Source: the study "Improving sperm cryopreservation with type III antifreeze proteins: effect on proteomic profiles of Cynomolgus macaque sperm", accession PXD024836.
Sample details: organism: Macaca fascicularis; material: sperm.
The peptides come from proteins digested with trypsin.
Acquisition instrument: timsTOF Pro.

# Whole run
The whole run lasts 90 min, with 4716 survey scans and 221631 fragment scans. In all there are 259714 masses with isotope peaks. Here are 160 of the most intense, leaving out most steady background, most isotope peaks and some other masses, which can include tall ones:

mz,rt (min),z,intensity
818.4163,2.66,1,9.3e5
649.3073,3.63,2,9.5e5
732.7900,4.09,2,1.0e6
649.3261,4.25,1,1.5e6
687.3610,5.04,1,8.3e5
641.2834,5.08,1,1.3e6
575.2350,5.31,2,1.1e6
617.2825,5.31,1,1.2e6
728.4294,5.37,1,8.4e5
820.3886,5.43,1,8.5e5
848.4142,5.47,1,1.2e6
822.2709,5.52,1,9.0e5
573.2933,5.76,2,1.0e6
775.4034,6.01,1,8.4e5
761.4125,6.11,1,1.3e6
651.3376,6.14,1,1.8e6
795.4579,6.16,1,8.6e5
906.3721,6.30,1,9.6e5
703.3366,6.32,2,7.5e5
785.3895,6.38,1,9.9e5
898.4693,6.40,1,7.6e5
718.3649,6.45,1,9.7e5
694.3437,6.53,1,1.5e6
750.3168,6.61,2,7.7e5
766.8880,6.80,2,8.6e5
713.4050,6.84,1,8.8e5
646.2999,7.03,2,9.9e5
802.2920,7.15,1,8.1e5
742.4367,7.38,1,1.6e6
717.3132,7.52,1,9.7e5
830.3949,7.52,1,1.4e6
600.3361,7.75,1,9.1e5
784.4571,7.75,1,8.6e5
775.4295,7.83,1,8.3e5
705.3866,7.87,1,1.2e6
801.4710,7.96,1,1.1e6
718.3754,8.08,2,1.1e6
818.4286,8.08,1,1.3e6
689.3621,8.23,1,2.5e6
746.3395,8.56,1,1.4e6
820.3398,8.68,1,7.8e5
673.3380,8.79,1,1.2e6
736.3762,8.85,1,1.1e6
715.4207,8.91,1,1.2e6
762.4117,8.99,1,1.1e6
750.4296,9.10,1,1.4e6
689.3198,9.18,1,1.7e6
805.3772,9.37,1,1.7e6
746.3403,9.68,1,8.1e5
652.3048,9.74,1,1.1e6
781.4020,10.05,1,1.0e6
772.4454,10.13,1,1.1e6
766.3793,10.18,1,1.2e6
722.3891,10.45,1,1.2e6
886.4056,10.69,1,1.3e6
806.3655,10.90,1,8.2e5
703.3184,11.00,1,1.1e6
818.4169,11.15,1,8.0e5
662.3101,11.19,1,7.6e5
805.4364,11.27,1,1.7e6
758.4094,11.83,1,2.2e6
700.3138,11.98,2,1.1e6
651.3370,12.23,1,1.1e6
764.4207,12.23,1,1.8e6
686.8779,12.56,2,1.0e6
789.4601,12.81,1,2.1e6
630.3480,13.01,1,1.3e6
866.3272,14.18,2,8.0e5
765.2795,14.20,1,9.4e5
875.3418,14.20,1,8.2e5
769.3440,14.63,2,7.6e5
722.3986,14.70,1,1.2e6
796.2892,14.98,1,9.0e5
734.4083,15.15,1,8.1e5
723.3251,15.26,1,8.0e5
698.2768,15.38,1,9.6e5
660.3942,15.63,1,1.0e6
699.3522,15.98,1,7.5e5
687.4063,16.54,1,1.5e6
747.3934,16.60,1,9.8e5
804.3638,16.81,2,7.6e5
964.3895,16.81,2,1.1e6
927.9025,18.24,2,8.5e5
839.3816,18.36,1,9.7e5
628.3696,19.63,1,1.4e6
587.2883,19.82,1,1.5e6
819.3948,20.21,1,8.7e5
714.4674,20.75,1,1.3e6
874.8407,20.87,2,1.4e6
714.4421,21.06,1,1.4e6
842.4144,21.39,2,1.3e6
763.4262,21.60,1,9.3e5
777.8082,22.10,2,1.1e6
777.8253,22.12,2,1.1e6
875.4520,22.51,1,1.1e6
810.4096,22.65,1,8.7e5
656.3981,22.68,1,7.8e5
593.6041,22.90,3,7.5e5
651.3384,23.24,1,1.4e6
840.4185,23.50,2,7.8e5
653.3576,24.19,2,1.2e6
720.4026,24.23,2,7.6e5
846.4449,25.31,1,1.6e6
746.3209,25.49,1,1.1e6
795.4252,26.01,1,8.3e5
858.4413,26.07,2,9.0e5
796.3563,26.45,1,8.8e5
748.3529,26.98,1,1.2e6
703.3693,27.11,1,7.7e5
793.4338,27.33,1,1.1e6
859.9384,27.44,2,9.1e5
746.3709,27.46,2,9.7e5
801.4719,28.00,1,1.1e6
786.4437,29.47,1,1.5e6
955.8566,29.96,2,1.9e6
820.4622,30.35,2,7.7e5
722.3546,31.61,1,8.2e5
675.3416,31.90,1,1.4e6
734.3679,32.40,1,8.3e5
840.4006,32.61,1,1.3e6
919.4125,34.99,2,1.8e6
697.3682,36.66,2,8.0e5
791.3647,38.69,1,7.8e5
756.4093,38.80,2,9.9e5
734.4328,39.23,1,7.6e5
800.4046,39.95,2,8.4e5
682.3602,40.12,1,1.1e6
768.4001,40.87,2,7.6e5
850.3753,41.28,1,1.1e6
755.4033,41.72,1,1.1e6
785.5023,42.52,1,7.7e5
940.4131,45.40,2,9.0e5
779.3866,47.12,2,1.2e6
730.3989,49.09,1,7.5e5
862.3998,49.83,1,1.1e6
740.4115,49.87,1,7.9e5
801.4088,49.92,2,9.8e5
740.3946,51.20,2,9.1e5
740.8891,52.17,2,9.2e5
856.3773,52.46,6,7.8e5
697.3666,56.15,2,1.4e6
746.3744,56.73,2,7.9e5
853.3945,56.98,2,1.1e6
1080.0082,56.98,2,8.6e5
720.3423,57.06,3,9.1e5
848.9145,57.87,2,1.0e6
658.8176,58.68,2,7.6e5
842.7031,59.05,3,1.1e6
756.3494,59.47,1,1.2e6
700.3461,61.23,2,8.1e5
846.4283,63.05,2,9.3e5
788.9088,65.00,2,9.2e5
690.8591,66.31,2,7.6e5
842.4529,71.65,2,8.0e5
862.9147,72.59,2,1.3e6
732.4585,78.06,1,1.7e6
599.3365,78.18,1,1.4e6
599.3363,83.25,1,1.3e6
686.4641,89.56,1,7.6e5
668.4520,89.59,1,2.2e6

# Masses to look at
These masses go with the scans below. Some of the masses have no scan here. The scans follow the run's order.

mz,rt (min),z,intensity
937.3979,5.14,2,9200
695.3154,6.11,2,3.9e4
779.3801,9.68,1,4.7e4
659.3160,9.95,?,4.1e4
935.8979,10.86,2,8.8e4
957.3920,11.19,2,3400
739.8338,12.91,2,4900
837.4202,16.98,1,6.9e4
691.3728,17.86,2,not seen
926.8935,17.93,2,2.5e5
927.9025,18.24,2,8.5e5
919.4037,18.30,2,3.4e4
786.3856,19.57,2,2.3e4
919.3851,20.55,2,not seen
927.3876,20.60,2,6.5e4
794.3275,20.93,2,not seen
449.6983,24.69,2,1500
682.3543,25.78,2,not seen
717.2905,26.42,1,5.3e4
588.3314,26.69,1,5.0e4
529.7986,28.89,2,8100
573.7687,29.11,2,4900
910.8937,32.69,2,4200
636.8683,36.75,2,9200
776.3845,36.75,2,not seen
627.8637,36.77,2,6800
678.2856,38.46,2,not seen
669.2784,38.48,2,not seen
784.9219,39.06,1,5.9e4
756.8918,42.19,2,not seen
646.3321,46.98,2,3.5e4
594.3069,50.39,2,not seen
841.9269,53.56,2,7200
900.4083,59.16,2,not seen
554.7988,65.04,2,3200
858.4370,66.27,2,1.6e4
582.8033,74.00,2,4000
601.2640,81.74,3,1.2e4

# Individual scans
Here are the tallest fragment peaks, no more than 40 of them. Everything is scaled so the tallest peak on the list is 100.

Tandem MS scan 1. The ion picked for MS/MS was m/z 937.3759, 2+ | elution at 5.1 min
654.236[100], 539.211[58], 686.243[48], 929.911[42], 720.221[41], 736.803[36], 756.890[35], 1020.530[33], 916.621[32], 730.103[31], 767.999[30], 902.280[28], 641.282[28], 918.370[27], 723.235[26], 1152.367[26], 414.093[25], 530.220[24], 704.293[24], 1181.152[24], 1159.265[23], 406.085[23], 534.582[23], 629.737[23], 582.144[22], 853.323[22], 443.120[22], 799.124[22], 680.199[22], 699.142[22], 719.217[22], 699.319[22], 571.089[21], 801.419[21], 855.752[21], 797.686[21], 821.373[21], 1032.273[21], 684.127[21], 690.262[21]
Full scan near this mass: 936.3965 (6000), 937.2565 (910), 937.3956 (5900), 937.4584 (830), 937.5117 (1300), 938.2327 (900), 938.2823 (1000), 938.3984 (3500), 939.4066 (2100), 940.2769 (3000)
Top candidate: no peptide assigned

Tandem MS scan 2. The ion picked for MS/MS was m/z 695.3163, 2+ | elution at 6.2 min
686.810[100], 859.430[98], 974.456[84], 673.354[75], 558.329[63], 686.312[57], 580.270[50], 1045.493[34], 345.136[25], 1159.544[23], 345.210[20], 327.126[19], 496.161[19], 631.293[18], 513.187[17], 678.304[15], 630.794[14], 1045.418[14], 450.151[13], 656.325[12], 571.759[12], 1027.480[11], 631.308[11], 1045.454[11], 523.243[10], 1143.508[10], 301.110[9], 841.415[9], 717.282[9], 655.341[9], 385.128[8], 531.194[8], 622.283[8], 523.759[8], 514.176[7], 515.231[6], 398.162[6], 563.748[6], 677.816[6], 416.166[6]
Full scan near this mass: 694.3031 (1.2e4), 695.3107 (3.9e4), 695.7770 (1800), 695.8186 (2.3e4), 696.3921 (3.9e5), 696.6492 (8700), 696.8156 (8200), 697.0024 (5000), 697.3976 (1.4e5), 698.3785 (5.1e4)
Top candidate: ETNADWDGRPTK (confidence 99%)
Peak annotations:
859.43: y7
974.46: y8
673.35: y6
558.33: y5
686.31: precursor-H2O^2
580.27: y10^2
1045.49: y9
345.14: b3
1159.54: y10
345.21: y3
327.13: b3-H2O
631.29: y11^2 M+1
513.19: b5-H2O
630.79: y11^2
1045.42: b9
656.33: y6-NH3
571.76: y10-NH3^2
1027.48: y9-H2O
301.11: internal-NAD
841.42: y7-H2O
717.28: b6
655.34: y6-H2O
531.19: b5
622.28: y11-NH3^2
514.18: b5-NH3
515.23: internal-WDGR
398.16: b4-H2O

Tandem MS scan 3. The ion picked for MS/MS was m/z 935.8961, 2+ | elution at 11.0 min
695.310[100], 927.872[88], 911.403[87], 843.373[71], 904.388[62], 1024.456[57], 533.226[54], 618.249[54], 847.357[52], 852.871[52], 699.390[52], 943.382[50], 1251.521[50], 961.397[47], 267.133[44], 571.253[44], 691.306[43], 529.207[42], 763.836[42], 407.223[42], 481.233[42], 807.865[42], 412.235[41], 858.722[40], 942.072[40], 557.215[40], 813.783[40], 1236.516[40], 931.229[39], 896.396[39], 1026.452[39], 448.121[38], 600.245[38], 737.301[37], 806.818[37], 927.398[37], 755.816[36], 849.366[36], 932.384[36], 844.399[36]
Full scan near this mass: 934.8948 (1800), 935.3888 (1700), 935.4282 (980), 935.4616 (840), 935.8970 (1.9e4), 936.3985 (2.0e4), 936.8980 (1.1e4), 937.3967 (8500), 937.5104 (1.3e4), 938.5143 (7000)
Top candidate: GEGTC[Carbamidomethyl]ITQNSQQC[Carbamidomethyl]M[Oxidation]LK (confidence 90%)
Peak annotations:
695.31: y5
1024.46: y8
618.25: b6
847.36: b8
943.38: b9-H2O
961.40: b9
763.84: y12^2
407.22: y3
1236.52: y10-NH3
600.25: b6-H2O
927.40: precursor-NH3^2

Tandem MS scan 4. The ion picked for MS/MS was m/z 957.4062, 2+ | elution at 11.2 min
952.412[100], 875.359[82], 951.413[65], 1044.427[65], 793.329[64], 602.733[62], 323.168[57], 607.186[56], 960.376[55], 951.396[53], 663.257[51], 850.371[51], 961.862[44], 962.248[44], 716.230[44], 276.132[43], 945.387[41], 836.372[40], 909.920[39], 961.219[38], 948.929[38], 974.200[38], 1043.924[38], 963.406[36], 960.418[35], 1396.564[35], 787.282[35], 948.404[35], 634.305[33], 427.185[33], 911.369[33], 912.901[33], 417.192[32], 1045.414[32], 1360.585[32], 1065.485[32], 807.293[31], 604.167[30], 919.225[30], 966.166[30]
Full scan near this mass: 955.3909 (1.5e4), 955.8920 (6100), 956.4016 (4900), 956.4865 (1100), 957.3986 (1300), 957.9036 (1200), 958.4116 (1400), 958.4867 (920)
Top candidate: GC[Carbamidomethyl]STLDDTIGTC[Carbamidomethyl]NDEKK (confidence 60%)
Peak annotations:
875.36: b16-H2O^2
951.41: y8
945.39: b9-H2O
963.41: b9
948.40: precursor-H2O^2

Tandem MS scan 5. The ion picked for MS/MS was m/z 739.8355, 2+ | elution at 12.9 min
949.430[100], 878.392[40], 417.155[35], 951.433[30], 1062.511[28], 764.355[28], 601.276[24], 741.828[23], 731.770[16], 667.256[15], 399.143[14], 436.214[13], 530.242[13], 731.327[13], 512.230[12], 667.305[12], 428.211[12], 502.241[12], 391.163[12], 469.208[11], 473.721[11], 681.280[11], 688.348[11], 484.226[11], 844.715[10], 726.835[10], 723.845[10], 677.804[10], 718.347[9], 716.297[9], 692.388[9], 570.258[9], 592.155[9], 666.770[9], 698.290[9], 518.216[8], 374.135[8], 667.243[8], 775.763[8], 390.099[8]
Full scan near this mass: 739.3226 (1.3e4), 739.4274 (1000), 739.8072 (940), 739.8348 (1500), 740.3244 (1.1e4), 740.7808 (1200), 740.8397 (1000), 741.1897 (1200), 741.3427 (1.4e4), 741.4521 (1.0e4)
Top candidate: ADETIANEQAMASK (confidence 90%)
Peak annotations:
949.43: y9
878.39: y8
417.16: b4
1062.51: y10
764.36: y7
601.28: b6
399.14: b4-H2O
436.21: y4
530.24: b5
731.33: precursor-NH3^2
512.23: b5-H2O
428.21: internal-IANE
502.24: a5
698.29: b7-NH3

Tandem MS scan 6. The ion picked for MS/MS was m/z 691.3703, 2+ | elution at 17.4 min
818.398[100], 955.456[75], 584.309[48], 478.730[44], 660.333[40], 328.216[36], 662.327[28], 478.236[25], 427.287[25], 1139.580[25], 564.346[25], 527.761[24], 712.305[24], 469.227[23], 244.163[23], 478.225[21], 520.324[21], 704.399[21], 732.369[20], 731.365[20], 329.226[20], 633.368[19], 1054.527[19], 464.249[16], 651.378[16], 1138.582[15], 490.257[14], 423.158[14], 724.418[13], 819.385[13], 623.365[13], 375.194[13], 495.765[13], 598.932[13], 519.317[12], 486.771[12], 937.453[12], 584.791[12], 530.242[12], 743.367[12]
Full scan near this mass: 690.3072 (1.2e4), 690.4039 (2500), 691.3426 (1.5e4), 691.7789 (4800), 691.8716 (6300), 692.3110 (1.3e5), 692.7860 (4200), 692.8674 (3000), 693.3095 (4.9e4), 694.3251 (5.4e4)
Top candidate: TLLVHSAPSTMPK (confidence 99%)
Peak annotations:
818.40: y8
955.46: y9
584.31: y11^2
660.33: y6
328.22: b3
478.24: y9^2
427.29: b4
564.35: b5
527.76: y10^2
469.23: y9-H2O^2
244.16: y2
704.40: b7-H2O
731.37: y7
633.37: b6-H2O
1054.53: y10
651.38: b6
1138.58: b11
937.45: y9-H2O

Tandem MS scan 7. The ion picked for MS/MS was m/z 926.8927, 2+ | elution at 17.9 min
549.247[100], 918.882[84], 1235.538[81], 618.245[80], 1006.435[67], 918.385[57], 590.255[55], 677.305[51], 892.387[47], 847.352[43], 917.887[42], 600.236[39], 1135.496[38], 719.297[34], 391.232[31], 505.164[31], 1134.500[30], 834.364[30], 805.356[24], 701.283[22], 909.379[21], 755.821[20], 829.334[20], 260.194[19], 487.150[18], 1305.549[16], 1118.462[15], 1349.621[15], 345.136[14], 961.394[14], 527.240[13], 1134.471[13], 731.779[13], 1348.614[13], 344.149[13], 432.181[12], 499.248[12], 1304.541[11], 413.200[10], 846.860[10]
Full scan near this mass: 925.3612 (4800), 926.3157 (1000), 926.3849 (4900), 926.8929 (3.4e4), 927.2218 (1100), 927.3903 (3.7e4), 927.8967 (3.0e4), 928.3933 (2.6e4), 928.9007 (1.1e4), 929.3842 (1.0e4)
Top candidate: none found

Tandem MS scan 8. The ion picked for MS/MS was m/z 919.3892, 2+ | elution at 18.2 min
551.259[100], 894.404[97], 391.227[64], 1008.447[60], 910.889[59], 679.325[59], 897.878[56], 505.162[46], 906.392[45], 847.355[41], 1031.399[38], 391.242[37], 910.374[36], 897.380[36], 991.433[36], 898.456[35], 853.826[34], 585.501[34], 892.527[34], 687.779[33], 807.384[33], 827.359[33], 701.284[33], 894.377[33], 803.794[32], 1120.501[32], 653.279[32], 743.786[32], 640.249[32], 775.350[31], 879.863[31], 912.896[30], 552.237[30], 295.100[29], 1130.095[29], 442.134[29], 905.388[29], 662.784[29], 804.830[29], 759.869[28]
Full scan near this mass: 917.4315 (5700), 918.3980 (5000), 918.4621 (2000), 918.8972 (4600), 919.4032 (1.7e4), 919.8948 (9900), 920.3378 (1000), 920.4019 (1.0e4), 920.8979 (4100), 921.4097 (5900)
Top candidate: GEGTC[Carbamidomethyl]ITQN[Ammonia-loss]SQQC[Carbamidomethyl]MLK (confidence 25%) or GEGTC[Carbamidomethyl]ITQ[Ammonia-loss]NSQQC[Carbamidomethyl]MLK (confidence 15%)
Peak annotations, assuming the first:
551.26: y4
894.40: y7
910.89: precursor-NH3^2
679.33: y5
505.16: b5
847.36: b8
1031.40: b10
391.24: y3
910.37: precursor-H2O^2
991.43: y8
807.38: y6
701.28: b7-H2O

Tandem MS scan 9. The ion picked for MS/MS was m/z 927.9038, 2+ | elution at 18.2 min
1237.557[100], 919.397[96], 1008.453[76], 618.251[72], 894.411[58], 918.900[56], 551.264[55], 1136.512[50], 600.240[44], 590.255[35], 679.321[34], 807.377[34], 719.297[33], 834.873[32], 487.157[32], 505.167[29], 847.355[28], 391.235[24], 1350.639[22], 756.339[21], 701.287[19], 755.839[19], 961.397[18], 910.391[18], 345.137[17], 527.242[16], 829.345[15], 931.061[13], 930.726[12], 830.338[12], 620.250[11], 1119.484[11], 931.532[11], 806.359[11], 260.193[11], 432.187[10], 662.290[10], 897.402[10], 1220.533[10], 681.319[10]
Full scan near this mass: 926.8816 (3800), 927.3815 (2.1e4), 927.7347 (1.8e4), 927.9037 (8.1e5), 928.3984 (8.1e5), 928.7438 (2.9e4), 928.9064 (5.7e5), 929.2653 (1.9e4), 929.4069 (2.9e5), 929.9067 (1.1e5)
Relative to scan 3, this peptide measures about 15.98 Da lighter. The peaks in common include scan 3's b6, b8 and b9. Shifted by that mass, divided by the ion's charge: that scan's y3 to 391.24, y5 to 679.32, y8 to 1008.45, y12^2 to 755.84.
Top candidate: GEGTC[Carbamidomethyl]ITQNSQQC[Carbamidomethyl]MLK (confidence 99%)
Peak annotations:
1237.56: y10
919.40: precursor-NH3^2
1008.45: y8
618.25: b6
894.41: y7
918.90: precursor-H2O^2
551.26: y4
1136.51: y9
600.24: b6-H2O
590.26: a6
679.32: y5
807.38: y6
719.30: b7
834.87: y14^2
487.16: b5-H2O
505.17: b5
847.36: b8
391.24: y3
1350.64: y11
756.34: y12^2 M+1
701.29: b7-H2O
755.84: y12^2
961.40: b9
345.14: b4
829.35: b8-H2O
1119.48: y9-NH3
806.36: y13^2
260.19: y2
432.19: internal-GTC[Carbamidomethyl]I
662.29: y5-NH3
1220.53: y10-NH3

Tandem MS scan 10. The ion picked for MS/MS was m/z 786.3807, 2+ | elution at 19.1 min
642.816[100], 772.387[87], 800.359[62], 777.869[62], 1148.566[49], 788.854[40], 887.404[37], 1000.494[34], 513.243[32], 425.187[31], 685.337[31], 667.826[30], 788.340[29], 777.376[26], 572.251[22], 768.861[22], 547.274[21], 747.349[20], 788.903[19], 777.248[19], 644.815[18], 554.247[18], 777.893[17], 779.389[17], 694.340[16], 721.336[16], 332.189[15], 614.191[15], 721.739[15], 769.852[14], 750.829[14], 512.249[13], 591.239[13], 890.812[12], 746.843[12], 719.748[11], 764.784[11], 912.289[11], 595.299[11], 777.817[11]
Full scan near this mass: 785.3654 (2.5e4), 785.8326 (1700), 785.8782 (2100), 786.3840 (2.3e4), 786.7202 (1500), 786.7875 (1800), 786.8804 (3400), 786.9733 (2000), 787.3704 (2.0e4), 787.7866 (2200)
Top candidate: WTHFIDPQSQANK (confidence 99%)
Peak annotations:
642.82: y11^2
772.39: y7
800.36: b6
777.87: precursor-NH3^2
887.40: y8
1000.49: y9
513.24: b8^2
425.19: b3
685.34: b5
777.38: precursor-H2O^2
572.25: b4
547.27: y5
554.25: b4-H2O
332.19: y3

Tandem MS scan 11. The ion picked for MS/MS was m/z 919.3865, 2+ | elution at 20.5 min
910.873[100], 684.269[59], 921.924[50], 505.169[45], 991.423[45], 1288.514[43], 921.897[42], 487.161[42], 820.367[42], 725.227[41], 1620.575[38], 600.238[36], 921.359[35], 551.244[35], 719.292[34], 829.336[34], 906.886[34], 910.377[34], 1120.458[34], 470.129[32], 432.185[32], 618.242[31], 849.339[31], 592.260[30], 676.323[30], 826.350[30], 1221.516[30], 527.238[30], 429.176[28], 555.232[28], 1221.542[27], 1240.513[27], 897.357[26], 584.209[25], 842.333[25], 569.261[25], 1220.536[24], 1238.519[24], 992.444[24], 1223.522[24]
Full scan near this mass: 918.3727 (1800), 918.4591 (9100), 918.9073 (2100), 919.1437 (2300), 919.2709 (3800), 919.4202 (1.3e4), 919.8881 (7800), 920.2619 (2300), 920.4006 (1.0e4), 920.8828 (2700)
Top candidate: GEGTC[Carbamidomethyl]ITQN[Ammonia-loss]SQQC[Carbamidomethyl]MLK (confidence 15%) or GEGTC[Carbamidomethyl]ITQNSQ[Ammonia-loss]QC[Carbamidomethyl]MLK (confidence 10%) or GEGTC[Carbamidomethyl]ITQNSQQ[Ammonia-loss]C[Carbamidomethyl]MLK (confidence 10%)
Peak annotations, assuming the first:
910.87: precursor-NH3^2
505.17: b5
991.42: y8
487.16: b5-H2O
600.24: b6-H2O
551.24: y9-H2O^2
719.29: b7
829.34: b8-H2O
910.38: precursor-H2O^2
432.19: internal-GTC[Carbamidomethyl]I
618.24: b6
826.35: y14^2
1221.54: y10 M+1
1220.54: y10

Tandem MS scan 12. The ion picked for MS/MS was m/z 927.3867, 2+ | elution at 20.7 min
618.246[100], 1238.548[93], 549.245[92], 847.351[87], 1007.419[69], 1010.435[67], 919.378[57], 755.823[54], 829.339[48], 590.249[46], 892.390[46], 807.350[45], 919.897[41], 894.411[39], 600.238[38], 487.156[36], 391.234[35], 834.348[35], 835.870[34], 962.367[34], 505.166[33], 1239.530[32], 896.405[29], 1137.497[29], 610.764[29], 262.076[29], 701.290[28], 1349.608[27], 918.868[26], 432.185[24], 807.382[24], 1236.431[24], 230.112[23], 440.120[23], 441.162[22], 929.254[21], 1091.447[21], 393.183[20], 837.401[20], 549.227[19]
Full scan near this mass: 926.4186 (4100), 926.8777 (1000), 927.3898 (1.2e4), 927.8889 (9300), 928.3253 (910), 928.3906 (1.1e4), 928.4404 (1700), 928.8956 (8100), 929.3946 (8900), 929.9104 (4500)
Top candidate: GEGTC[Carbamidomethyl]ITQN[Ammonia-loss]SQQC[Carbamidomethyl]M[Oxidation]LK (confidence 15%) or GEGTC[Carbamidomethyl]ITQNSQ[Ammonia-loss]QC[Carbamidomethyl]M[Oxidation]LK (confidence 10%) or GEGTC[Carbamidomethyl]ITQNSQQ[Ammonia-loss]C[Carbamidomethyl]M[Oxidation]LK (confidence 10%)
Peak annotations, assuming the first:
618.25: b6
549.25: y4-H2O
847.35: b8
1007.42: y8
829.34: b8-H2O
892.39: y7-H2O
600.24: b6-H2O
487.16: b5-H2O
834.35: y14^2
505.17: b5
701.29: b7-H2O
1349.61: y11
918.87: precursor-NH3^2
432.19: internal-GTC[Carbamidomethyl]I

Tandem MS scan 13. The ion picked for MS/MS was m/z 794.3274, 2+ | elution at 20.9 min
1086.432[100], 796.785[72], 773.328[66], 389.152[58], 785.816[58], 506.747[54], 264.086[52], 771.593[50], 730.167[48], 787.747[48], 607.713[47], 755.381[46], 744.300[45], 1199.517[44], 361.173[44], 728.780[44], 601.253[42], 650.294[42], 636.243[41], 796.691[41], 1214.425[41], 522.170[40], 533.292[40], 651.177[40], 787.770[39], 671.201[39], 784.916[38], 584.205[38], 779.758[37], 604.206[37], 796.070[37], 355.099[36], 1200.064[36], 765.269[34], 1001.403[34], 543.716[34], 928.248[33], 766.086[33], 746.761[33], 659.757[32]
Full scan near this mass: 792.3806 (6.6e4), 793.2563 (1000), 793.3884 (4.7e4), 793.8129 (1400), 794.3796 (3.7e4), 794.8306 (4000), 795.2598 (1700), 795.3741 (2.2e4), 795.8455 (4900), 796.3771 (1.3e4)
Top candidate: no peptide assigned

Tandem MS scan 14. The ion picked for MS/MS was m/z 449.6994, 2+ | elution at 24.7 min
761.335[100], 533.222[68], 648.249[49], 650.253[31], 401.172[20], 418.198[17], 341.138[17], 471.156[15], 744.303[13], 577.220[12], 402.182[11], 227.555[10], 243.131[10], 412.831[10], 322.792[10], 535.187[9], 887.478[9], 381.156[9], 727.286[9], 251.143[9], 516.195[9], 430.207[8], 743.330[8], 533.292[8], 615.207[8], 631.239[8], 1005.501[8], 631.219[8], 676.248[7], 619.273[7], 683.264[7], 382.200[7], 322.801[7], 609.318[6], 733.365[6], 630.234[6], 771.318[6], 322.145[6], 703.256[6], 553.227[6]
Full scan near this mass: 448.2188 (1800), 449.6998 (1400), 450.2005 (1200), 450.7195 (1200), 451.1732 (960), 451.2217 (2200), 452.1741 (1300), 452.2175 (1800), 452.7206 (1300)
Top candidate: HLDDNER (confidence 95%)
Peak annotations:
761.34: y6
533.22: y4
648.25: y5
401.17: y3-NH3
418.20: y3
744.30: y6-NH3
516.20: y4-NH3
743.33: y6-H2O
631.24: y5-NH3

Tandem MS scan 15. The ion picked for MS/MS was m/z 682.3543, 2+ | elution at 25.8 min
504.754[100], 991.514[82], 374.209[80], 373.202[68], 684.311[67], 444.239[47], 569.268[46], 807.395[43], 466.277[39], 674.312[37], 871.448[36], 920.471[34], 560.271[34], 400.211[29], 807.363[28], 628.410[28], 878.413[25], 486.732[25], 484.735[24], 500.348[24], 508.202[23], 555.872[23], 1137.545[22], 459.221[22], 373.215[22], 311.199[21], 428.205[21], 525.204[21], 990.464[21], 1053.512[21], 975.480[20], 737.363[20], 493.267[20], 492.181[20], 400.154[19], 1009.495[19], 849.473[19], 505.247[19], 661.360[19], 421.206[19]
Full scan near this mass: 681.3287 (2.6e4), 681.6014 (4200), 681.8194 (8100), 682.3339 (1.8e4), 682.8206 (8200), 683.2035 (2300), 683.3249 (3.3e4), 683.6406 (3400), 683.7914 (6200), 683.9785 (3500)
Top candidate: LLEHQDAIAPEK (confidence 99%)
Peak annotations:
504.75: y9^2
991.51: b9
373.20: y3
444.24: y4
569.27: y10^2
807.40: b7
871.45: y8
920.47: b8
560.27: y10-H2O^2
1137.55: y10
493.27: b4

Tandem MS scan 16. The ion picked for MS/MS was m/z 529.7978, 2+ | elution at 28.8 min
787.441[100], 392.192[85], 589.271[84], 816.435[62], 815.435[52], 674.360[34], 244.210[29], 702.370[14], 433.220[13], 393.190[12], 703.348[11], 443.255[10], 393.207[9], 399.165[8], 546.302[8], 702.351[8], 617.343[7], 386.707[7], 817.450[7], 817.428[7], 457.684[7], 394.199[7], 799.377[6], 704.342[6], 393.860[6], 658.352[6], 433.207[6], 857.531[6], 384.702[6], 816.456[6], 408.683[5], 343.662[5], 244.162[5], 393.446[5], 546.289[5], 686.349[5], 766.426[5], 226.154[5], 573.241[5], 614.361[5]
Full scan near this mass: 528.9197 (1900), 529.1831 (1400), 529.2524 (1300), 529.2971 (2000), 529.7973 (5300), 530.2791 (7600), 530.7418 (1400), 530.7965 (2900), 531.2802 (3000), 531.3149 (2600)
Top candidate: not identified

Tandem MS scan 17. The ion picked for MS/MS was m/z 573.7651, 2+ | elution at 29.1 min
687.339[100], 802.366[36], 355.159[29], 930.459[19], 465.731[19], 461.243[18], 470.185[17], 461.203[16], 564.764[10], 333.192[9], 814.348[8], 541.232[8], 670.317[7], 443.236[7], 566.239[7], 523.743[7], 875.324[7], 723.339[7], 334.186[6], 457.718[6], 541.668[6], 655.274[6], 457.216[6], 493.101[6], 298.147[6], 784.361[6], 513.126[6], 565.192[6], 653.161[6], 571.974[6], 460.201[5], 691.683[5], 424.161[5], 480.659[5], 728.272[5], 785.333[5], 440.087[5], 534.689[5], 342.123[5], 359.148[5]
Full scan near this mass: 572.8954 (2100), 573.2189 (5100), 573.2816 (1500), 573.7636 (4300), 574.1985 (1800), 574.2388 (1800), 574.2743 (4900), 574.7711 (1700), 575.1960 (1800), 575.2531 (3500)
Top candidate: TDKDPEQWK (confidence 98%)
Peak annotations:
687.34: y5
802.37: y6
355.16: internal-PEQ
930.46: y7
465.73: y7^2
461.24: y3
470.19: internal-DPEQ
564.76: precursor-H2O^2
333.19: y2
814.35: b7
541.23: internal-PEQW
670.32: y5-NH3
443.24: y3-H2O
457.72: y7-NH3^2 M+1
457.22: y7-NH3^2
784.36: y6-H2O
460.20: b4
785.33: y6-NH3

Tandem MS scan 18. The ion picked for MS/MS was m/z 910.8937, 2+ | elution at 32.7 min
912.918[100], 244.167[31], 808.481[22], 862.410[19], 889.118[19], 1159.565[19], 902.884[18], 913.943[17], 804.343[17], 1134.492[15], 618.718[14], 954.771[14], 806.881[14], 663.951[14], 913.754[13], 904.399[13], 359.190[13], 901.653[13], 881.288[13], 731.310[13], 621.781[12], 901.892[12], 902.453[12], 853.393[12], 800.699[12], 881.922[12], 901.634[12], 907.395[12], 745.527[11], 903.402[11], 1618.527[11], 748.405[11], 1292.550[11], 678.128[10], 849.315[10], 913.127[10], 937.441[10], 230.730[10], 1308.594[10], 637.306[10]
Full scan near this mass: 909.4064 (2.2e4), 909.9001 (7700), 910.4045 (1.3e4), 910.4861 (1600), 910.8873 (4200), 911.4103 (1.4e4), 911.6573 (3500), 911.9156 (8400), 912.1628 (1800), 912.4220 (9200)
Top candidate: NVGHSS[Phospho]PGPC[Carbamidomethyl]YLLDPK (confidence 35%) or NVGHS[Phospho]SPGPC[Carbamidomethyl]YLLDPK (confidence 20%)
Peak annotations, assuming the first:
244.17: y2
1159.57: y10
804.34: y14^2
618.72: b11^2
359.19: y3
901.89: precursor-H2O^2
748.41: y6
1308.59: y11-H2O

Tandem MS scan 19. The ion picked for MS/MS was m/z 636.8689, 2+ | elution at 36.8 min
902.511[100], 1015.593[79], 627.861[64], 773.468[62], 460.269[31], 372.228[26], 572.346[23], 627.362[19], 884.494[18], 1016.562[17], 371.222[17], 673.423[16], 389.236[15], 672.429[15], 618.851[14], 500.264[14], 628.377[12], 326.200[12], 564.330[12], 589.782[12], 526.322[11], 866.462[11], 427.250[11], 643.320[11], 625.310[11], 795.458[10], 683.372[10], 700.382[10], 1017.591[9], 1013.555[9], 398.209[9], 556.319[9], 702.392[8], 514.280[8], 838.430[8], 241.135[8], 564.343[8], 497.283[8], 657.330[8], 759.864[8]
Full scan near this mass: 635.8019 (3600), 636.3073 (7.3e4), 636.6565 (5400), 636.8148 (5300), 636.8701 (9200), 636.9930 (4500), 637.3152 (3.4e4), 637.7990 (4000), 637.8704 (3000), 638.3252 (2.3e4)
Top candidate: EKLETVIAELK (confidence 99%)
Peak annotations:
902.51: y8
1015.59: y9
627.86: precursor-H2O^2
773.47: y7
460.27: y4
572.35: y10^2
884.49: b8
371.22: b3
389.24: y3
672.43: y6
500.26: b4
427.25: internal-IAEL
795.46: b7-H2O
700.38: b6
1013.56: b9
556.32: y5-NH3

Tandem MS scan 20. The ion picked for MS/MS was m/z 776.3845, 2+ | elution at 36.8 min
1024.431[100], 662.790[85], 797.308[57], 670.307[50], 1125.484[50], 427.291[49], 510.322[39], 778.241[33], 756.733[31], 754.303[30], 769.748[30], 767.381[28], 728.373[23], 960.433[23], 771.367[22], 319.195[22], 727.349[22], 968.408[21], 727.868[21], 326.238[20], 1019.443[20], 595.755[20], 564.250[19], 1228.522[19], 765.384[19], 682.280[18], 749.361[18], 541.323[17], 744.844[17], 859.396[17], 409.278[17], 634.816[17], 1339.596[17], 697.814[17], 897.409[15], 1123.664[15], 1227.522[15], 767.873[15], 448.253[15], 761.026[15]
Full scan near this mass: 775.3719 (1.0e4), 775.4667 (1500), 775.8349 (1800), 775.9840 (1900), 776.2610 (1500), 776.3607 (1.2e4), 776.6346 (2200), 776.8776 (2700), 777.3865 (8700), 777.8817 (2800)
Top candidate: VILTTGGIDDM[Oxidation]C[Carbamidomethyl]LK (confidence 90%)
Peak annotations:
1024.43: y9
797.31: y6
670.31: y12^2
1125.48: y10
427.29: b4
510.32: b5-H2O
767.38: precursor-H2O^2
960.43: y9-CH4SO
326.24: b3
682.28: y5
409.28: b4-H2O
1339.60: y12
767.87: precursor-NH3^2

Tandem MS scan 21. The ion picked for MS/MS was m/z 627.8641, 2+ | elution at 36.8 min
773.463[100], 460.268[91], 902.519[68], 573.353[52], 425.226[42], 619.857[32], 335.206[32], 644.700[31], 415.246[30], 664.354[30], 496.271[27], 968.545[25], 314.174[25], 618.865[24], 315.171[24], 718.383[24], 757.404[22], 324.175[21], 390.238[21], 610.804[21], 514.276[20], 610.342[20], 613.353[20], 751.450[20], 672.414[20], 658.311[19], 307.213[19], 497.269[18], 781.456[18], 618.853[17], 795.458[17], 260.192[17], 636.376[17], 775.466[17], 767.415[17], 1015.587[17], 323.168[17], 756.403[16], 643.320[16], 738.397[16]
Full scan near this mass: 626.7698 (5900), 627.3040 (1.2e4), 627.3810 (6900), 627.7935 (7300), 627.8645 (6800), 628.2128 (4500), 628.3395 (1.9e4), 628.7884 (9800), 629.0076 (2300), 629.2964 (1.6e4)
Top candidate: [Glu->pyro-Glu]-EKLETVIAELK (confidence 30%)
Peak annotations:
773.46: y7
460.27: y4
902.52: y8
573.35: y5
425.23: b8-NH3^2
335.21: b3-H2O
664.35: b6-H2O
618.87: precursor-H2O^2
672.41: y6
795.46: b7
260.19: y2
1015.59: y9

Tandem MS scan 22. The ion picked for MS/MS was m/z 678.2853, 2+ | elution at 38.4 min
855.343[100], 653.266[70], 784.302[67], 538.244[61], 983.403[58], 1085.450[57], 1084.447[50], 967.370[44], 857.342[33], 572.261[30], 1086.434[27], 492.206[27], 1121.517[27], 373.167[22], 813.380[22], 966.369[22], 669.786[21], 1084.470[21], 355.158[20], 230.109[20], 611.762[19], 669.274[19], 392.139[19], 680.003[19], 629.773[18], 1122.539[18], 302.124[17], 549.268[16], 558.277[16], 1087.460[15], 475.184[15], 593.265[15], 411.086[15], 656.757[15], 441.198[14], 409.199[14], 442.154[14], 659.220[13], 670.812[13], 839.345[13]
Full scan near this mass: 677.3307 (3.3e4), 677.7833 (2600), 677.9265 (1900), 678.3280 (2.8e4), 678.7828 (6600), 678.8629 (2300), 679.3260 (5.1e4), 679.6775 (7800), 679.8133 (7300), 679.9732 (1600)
Top candidate: DGVTQAMDEFDK (confidence 99%)
Peak annotations:
855.34: y7
653.27: y5
784.30: y6
538.24: y4
983.40: y8
1085.45: y9 M+1
1084.45: y9
572.26: b6
492.21: y8^2
373.17: b4
966.37: y8-NH3
355.16: b4-H2O
230.11: internal-TQ
611.76: y11-H2O^2
669.27: precursor-H2O^2
392.14: internal-DEF
409.20: y3

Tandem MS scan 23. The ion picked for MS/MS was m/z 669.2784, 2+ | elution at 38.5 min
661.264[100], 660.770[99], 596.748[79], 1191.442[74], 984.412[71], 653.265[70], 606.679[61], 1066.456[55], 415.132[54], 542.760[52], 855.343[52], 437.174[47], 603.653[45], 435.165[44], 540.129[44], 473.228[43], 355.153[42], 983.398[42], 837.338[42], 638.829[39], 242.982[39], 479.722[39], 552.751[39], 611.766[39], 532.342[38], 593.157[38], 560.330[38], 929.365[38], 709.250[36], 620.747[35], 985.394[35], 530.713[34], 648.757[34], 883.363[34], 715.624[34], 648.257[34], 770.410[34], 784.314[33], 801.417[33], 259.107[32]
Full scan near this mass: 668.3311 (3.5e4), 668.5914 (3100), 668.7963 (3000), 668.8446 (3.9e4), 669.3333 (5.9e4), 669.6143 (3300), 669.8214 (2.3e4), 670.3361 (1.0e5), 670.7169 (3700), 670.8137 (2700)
Relative to scan 22, the neutral mass is about 18.01 Da lighter. Recurring here: scan 22's y5, y6, y7 and y8. Shifted by that mass: scan 22's b4 to 355.15, y9 to 1066.46.
Top candidate: DGVT[Dehydrated]QAMDEFDK (confidence 55%) or D[Dehydrated]GVTQAMDEFDK (confidence 30%)
Peak annotations, assuming the first:
660.77: precursor-NH3^2
1191.44: b11
653.27: y5
1066.46: y9
855.34: y7
355.15: b4
983.40: y8
837.34: y7-H2O
611.77: y11^2
929.37: b9
784.31: y6

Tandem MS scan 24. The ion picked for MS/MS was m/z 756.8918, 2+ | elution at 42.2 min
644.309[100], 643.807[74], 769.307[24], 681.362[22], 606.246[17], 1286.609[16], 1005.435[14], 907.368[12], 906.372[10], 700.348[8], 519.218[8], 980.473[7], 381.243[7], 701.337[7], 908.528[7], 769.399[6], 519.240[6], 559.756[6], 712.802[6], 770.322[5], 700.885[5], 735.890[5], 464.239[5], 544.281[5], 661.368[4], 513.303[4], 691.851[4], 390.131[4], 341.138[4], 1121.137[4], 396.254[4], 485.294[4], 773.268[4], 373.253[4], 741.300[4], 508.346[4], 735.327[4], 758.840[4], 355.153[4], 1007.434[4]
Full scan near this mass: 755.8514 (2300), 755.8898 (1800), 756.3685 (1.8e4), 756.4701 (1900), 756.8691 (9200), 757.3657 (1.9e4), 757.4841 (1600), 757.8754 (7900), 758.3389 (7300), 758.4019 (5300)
Top candidate: IIPAIVHYSPDC[Carbamidomethyl]K (confidence 99%)
Peak annotations:
644.31: y11^2 M+1
643.81: y11^2
769.31: y6
681.36: internal-PAIVHY
606.25: y5
1286.61: y11
1005.44: y8
906.37: y7
700.35: y12^2
519.22: y4
381.24: internal-PAIV
559.76: y9^2
508.35: b5

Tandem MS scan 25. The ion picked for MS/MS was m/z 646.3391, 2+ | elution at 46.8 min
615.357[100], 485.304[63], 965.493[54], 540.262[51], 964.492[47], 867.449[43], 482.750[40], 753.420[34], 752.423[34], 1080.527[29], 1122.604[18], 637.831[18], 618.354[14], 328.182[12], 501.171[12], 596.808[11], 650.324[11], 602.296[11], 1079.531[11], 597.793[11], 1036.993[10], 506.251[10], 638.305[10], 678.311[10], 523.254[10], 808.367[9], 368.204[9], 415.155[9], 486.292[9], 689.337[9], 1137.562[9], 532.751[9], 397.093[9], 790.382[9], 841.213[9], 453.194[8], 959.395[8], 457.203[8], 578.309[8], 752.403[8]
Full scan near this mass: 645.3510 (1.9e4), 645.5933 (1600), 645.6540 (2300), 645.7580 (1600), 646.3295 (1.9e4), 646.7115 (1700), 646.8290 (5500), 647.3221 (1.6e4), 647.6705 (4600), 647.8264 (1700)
Top candidate: VLDPDHPLMVR (confidence 99%)
Peak annotations:
615.36: y5
965.49: y8 M+1
540.26: b5
964.49: y8
867.45: y7
482.75: y8^2
752.42: y6
637.83: precursor-NH3^2
328.18: b3
596.81: y10^2
1079.53: y9
368.20: y6-NH3^2

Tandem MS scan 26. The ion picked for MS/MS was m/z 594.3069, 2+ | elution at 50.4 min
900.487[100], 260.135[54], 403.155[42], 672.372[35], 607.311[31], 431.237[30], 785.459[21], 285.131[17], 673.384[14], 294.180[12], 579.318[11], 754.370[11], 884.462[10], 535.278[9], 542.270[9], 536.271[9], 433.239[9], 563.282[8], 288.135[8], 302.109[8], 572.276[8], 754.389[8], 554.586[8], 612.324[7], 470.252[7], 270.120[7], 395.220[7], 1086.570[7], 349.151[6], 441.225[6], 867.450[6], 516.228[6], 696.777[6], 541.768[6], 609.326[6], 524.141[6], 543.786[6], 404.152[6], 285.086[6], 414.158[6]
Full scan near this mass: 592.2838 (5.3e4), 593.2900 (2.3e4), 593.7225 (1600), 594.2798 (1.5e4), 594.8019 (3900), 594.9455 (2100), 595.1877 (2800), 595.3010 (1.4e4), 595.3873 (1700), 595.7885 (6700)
Top candidate: TWDLLQHFK (confidence 99%)
Peak annotations:
900.49: y7
260.14: a2
403.16: b3
672.37: y5
431.24: y3
785.46: y6
285.13: internal-HF
294.18: y2
535.28: y8-NH3^2
542.27: y4-NH3
288.14: b2
302.11: internal-WD
270.12: b2-H2O
1086.57: y8
543.79: y8^2

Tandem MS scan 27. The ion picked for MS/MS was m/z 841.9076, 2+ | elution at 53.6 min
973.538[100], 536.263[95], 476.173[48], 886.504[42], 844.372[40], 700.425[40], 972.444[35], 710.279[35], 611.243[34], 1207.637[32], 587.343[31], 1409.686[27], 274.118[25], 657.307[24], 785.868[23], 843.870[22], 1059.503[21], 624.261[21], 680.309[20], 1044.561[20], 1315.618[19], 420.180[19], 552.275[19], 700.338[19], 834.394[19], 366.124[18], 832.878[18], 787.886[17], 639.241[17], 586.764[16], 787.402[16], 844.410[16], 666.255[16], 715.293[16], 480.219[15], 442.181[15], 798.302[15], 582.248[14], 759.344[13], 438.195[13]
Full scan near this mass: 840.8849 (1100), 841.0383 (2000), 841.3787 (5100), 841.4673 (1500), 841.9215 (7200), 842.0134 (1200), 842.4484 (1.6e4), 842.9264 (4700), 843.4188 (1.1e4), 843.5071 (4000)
Top candidate: LC[Carbamidomethyl]SDYASWINGAVVK (confidence 99%)
Peak annotations:
973.54: y9
476.17: b4
886.50: y8
700.43: y7
710.28: b6
611.24: a5
1207.64: y11
587.34: y6
1409.69: y13
274.12: b2
1044.56: y10
366.12: internal-SDY
639.24: b5

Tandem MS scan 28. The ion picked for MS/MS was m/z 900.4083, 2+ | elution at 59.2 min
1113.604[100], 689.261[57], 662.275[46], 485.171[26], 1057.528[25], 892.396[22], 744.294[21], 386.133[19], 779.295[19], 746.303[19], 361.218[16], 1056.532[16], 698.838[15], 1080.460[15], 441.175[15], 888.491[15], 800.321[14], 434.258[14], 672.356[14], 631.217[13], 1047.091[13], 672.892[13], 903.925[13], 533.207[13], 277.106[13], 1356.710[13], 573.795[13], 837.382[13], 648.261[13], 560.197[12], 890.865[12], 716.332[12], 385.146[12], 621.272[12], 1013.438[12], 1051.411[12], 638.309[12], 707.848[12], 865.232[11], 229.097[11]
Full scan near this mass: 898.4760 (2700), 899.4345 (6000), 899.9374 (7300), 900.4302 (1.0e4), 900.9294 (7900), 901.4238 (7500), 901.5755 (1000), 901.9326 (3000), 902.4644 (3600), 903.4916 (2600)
Top candidate: C[Pyro-carbamidomethyl]LEMNLQDHIESISK (confidence 40%)
Peak annotations:
744.29: b6
386.13: b3
1056.53: y9
698.84: y12-H2O^2
434.26: y4
631.22: b5
707.85: y12^2
229.10: a2

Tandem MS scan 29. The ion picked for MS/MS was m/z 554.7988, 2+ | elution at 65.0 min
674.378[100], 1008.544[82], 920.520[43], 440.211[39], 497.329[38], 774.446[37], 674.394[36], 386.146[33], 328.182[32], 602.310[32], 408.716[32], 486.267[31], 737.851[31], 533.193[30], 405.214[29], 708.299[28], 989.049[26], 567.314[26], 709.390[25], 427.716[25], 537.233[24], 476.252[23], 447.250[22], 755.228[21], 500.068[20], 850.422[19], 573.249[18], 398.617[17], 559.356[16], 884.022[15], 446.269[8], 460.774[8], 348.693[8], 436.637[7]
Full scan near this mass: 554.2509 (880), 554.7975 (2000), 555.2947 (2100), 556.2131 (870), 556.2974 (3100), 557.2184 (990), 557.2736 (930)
Top candidate: TSFVDLWLK (confidence 80%)
Peak annotations:
920.52: y7
674.39: y5
559.36: y4
446.27: y3
460.77: y7^2

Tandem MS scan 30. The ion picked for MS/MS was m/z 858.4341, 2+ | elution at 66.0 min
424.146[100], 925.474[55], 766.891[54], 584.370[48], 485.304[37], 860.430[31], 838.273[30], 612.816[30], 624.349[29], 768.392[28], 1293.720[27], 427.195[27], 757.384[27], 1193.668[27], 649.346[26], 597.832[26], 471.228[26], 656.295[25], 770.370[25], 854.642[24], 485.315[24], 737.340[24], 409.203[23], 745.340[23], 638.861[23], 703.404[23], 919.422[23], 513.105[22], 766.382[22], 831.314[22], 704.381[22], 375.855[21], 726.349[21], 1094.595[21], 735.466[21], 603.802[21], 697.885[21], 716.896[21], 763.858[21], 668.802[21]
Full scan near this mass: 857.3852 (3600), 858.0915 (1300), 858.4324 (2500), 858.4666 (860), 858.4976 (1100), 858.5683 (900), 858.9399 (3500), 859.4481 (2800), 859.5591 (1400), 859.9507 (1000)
Top candidate: LLLLNQFHDVVTGSC[Carbamidomethyl] (confidence 60%)
Peak annotations:
424.15: y4
1193.67: b10
1094.60: b9
716.90: b13-H2O^2

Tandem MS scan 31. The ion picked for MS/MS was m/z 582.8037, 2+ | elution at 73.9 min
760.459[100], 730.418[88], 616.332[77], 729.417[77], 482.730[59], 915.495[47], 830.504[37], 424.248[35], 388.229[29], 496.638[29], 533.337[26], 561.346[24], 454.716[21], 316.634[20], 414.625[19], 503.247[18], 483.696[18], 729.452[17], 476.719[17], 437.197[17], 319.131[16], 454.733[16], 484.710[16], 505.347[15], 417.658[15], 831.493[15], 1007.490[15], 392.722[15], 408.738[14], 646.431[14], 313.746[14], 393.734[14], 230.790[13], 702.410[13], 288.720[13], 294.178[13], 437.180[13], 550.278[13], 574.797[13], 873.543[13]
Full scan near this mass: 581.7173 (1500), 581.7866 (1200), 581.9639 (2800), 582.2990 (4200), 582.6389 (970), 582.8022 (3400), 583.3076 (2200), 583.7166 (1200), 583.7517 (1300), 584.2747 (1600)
Top candidate: unidentified

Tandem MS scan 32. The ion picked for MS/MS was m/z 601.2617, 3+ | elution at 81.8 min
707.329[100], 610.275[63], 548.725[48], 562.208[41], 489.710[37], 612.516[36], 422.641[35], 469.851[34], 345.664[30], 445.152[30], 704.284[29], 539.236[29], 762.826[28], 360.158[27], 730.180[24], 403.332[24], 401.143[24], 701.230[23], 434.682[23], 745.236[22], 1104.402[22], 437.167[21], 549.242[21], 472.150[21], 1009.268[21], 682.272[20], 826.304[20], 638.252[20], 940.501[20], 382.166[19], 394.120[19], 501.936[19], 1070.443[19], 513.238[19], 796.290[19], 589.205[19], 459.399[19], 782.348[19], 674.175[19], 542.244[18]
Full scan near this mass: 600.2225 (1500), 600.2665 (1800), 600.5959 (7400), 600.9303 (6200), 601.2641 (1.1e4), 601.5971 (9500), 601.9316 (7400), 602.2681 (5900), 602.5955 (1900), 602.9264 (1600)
Top candidate: unassigned

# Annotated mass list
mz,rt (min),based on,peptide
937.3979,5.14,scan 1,unknown
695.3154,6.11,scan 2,ETNADWDGRPTK
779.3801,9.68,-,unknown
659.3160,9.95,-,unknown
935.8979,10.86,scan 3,GEGTC[Carbamidomethyl]ITQNSQQC[Carbamidomethyl]M[Oxidation]LK
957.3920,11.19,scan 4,GC[Carbamidomethyl]STLDDTIGTC[Carbamidomethyl]NDEKK (uncertain)
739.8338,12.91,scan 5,ADETIANEQAMASK
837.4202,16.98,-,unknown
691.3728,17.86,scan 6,TLLVHSAPSTMPK
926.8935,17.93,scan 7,unknown
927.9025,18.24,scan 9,GEGTC[Carbamidomethyl]ITQNSQQC[Carbamidomethyl]MLK
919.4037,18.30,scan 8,GEGTC[Carbamidomethyl]ITQN[Ammonia-loss]SQQC[Carbamidomethyl]MLK (only a guess)
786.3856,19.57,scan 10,WTHFIDPQSQANK
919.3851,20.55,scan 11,GEGTC[Carbamidomethyl]ITQN[Ammonia-loss]SQQC[Carbamidomethyl]MLK (only a guess)
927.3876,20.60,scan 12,GEGTC[Carbamidomethyl]ITQN[Ammonia-loss]SQQC[Carbamidomethyl]M[Oxidation]LK (only a guess)
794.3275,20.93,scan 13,unknown
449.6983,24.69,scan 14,HLDDNER
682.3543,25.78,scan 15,LLEHQDAIAPEK
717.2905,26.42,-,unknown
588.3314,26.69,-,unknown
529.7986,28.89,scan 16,unknown
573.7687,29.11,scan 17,TDKDPEQWK
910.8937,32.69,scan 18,NVGHSS[Phospho]PGPC[Carbamidomethyl]YLLDPK (only a guess)
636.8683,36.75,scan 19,EKLETVIAELK
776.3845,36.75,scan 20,VILTTGGIDDM[Oxidation]C[Carbamidomethyl]LK
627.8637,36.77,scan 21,[Glu->pyro-Glu]-EKLETVIAELK (only a guess)
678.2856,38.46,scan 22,DGVTQAMDEFDK
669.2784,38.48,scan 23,DGVT[Dehydrated]QAMDEFDK (site uncertain)
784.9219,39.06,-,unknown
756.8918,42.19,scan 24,IIPAIVHYSPDC[Carbamidomethyl]K
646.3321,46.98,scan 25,VLDPDHPLMVR
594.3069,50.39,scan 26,TWDLLQHFK
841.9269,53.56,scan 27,LC[Carbamidomethyl]SDYASWINGAVVK
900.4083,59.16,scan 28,C[Pyro-carbamidomethyl]LEMNLQDHIESISK (only a guess)
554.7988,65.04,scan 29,TSFVDLWLK (uncertain)
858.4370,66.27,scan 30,LLLLNQFHDVVTGSC[Carbamidomethyl] (uncertain)
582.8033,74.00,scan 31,unknown
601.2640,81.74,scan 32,unknown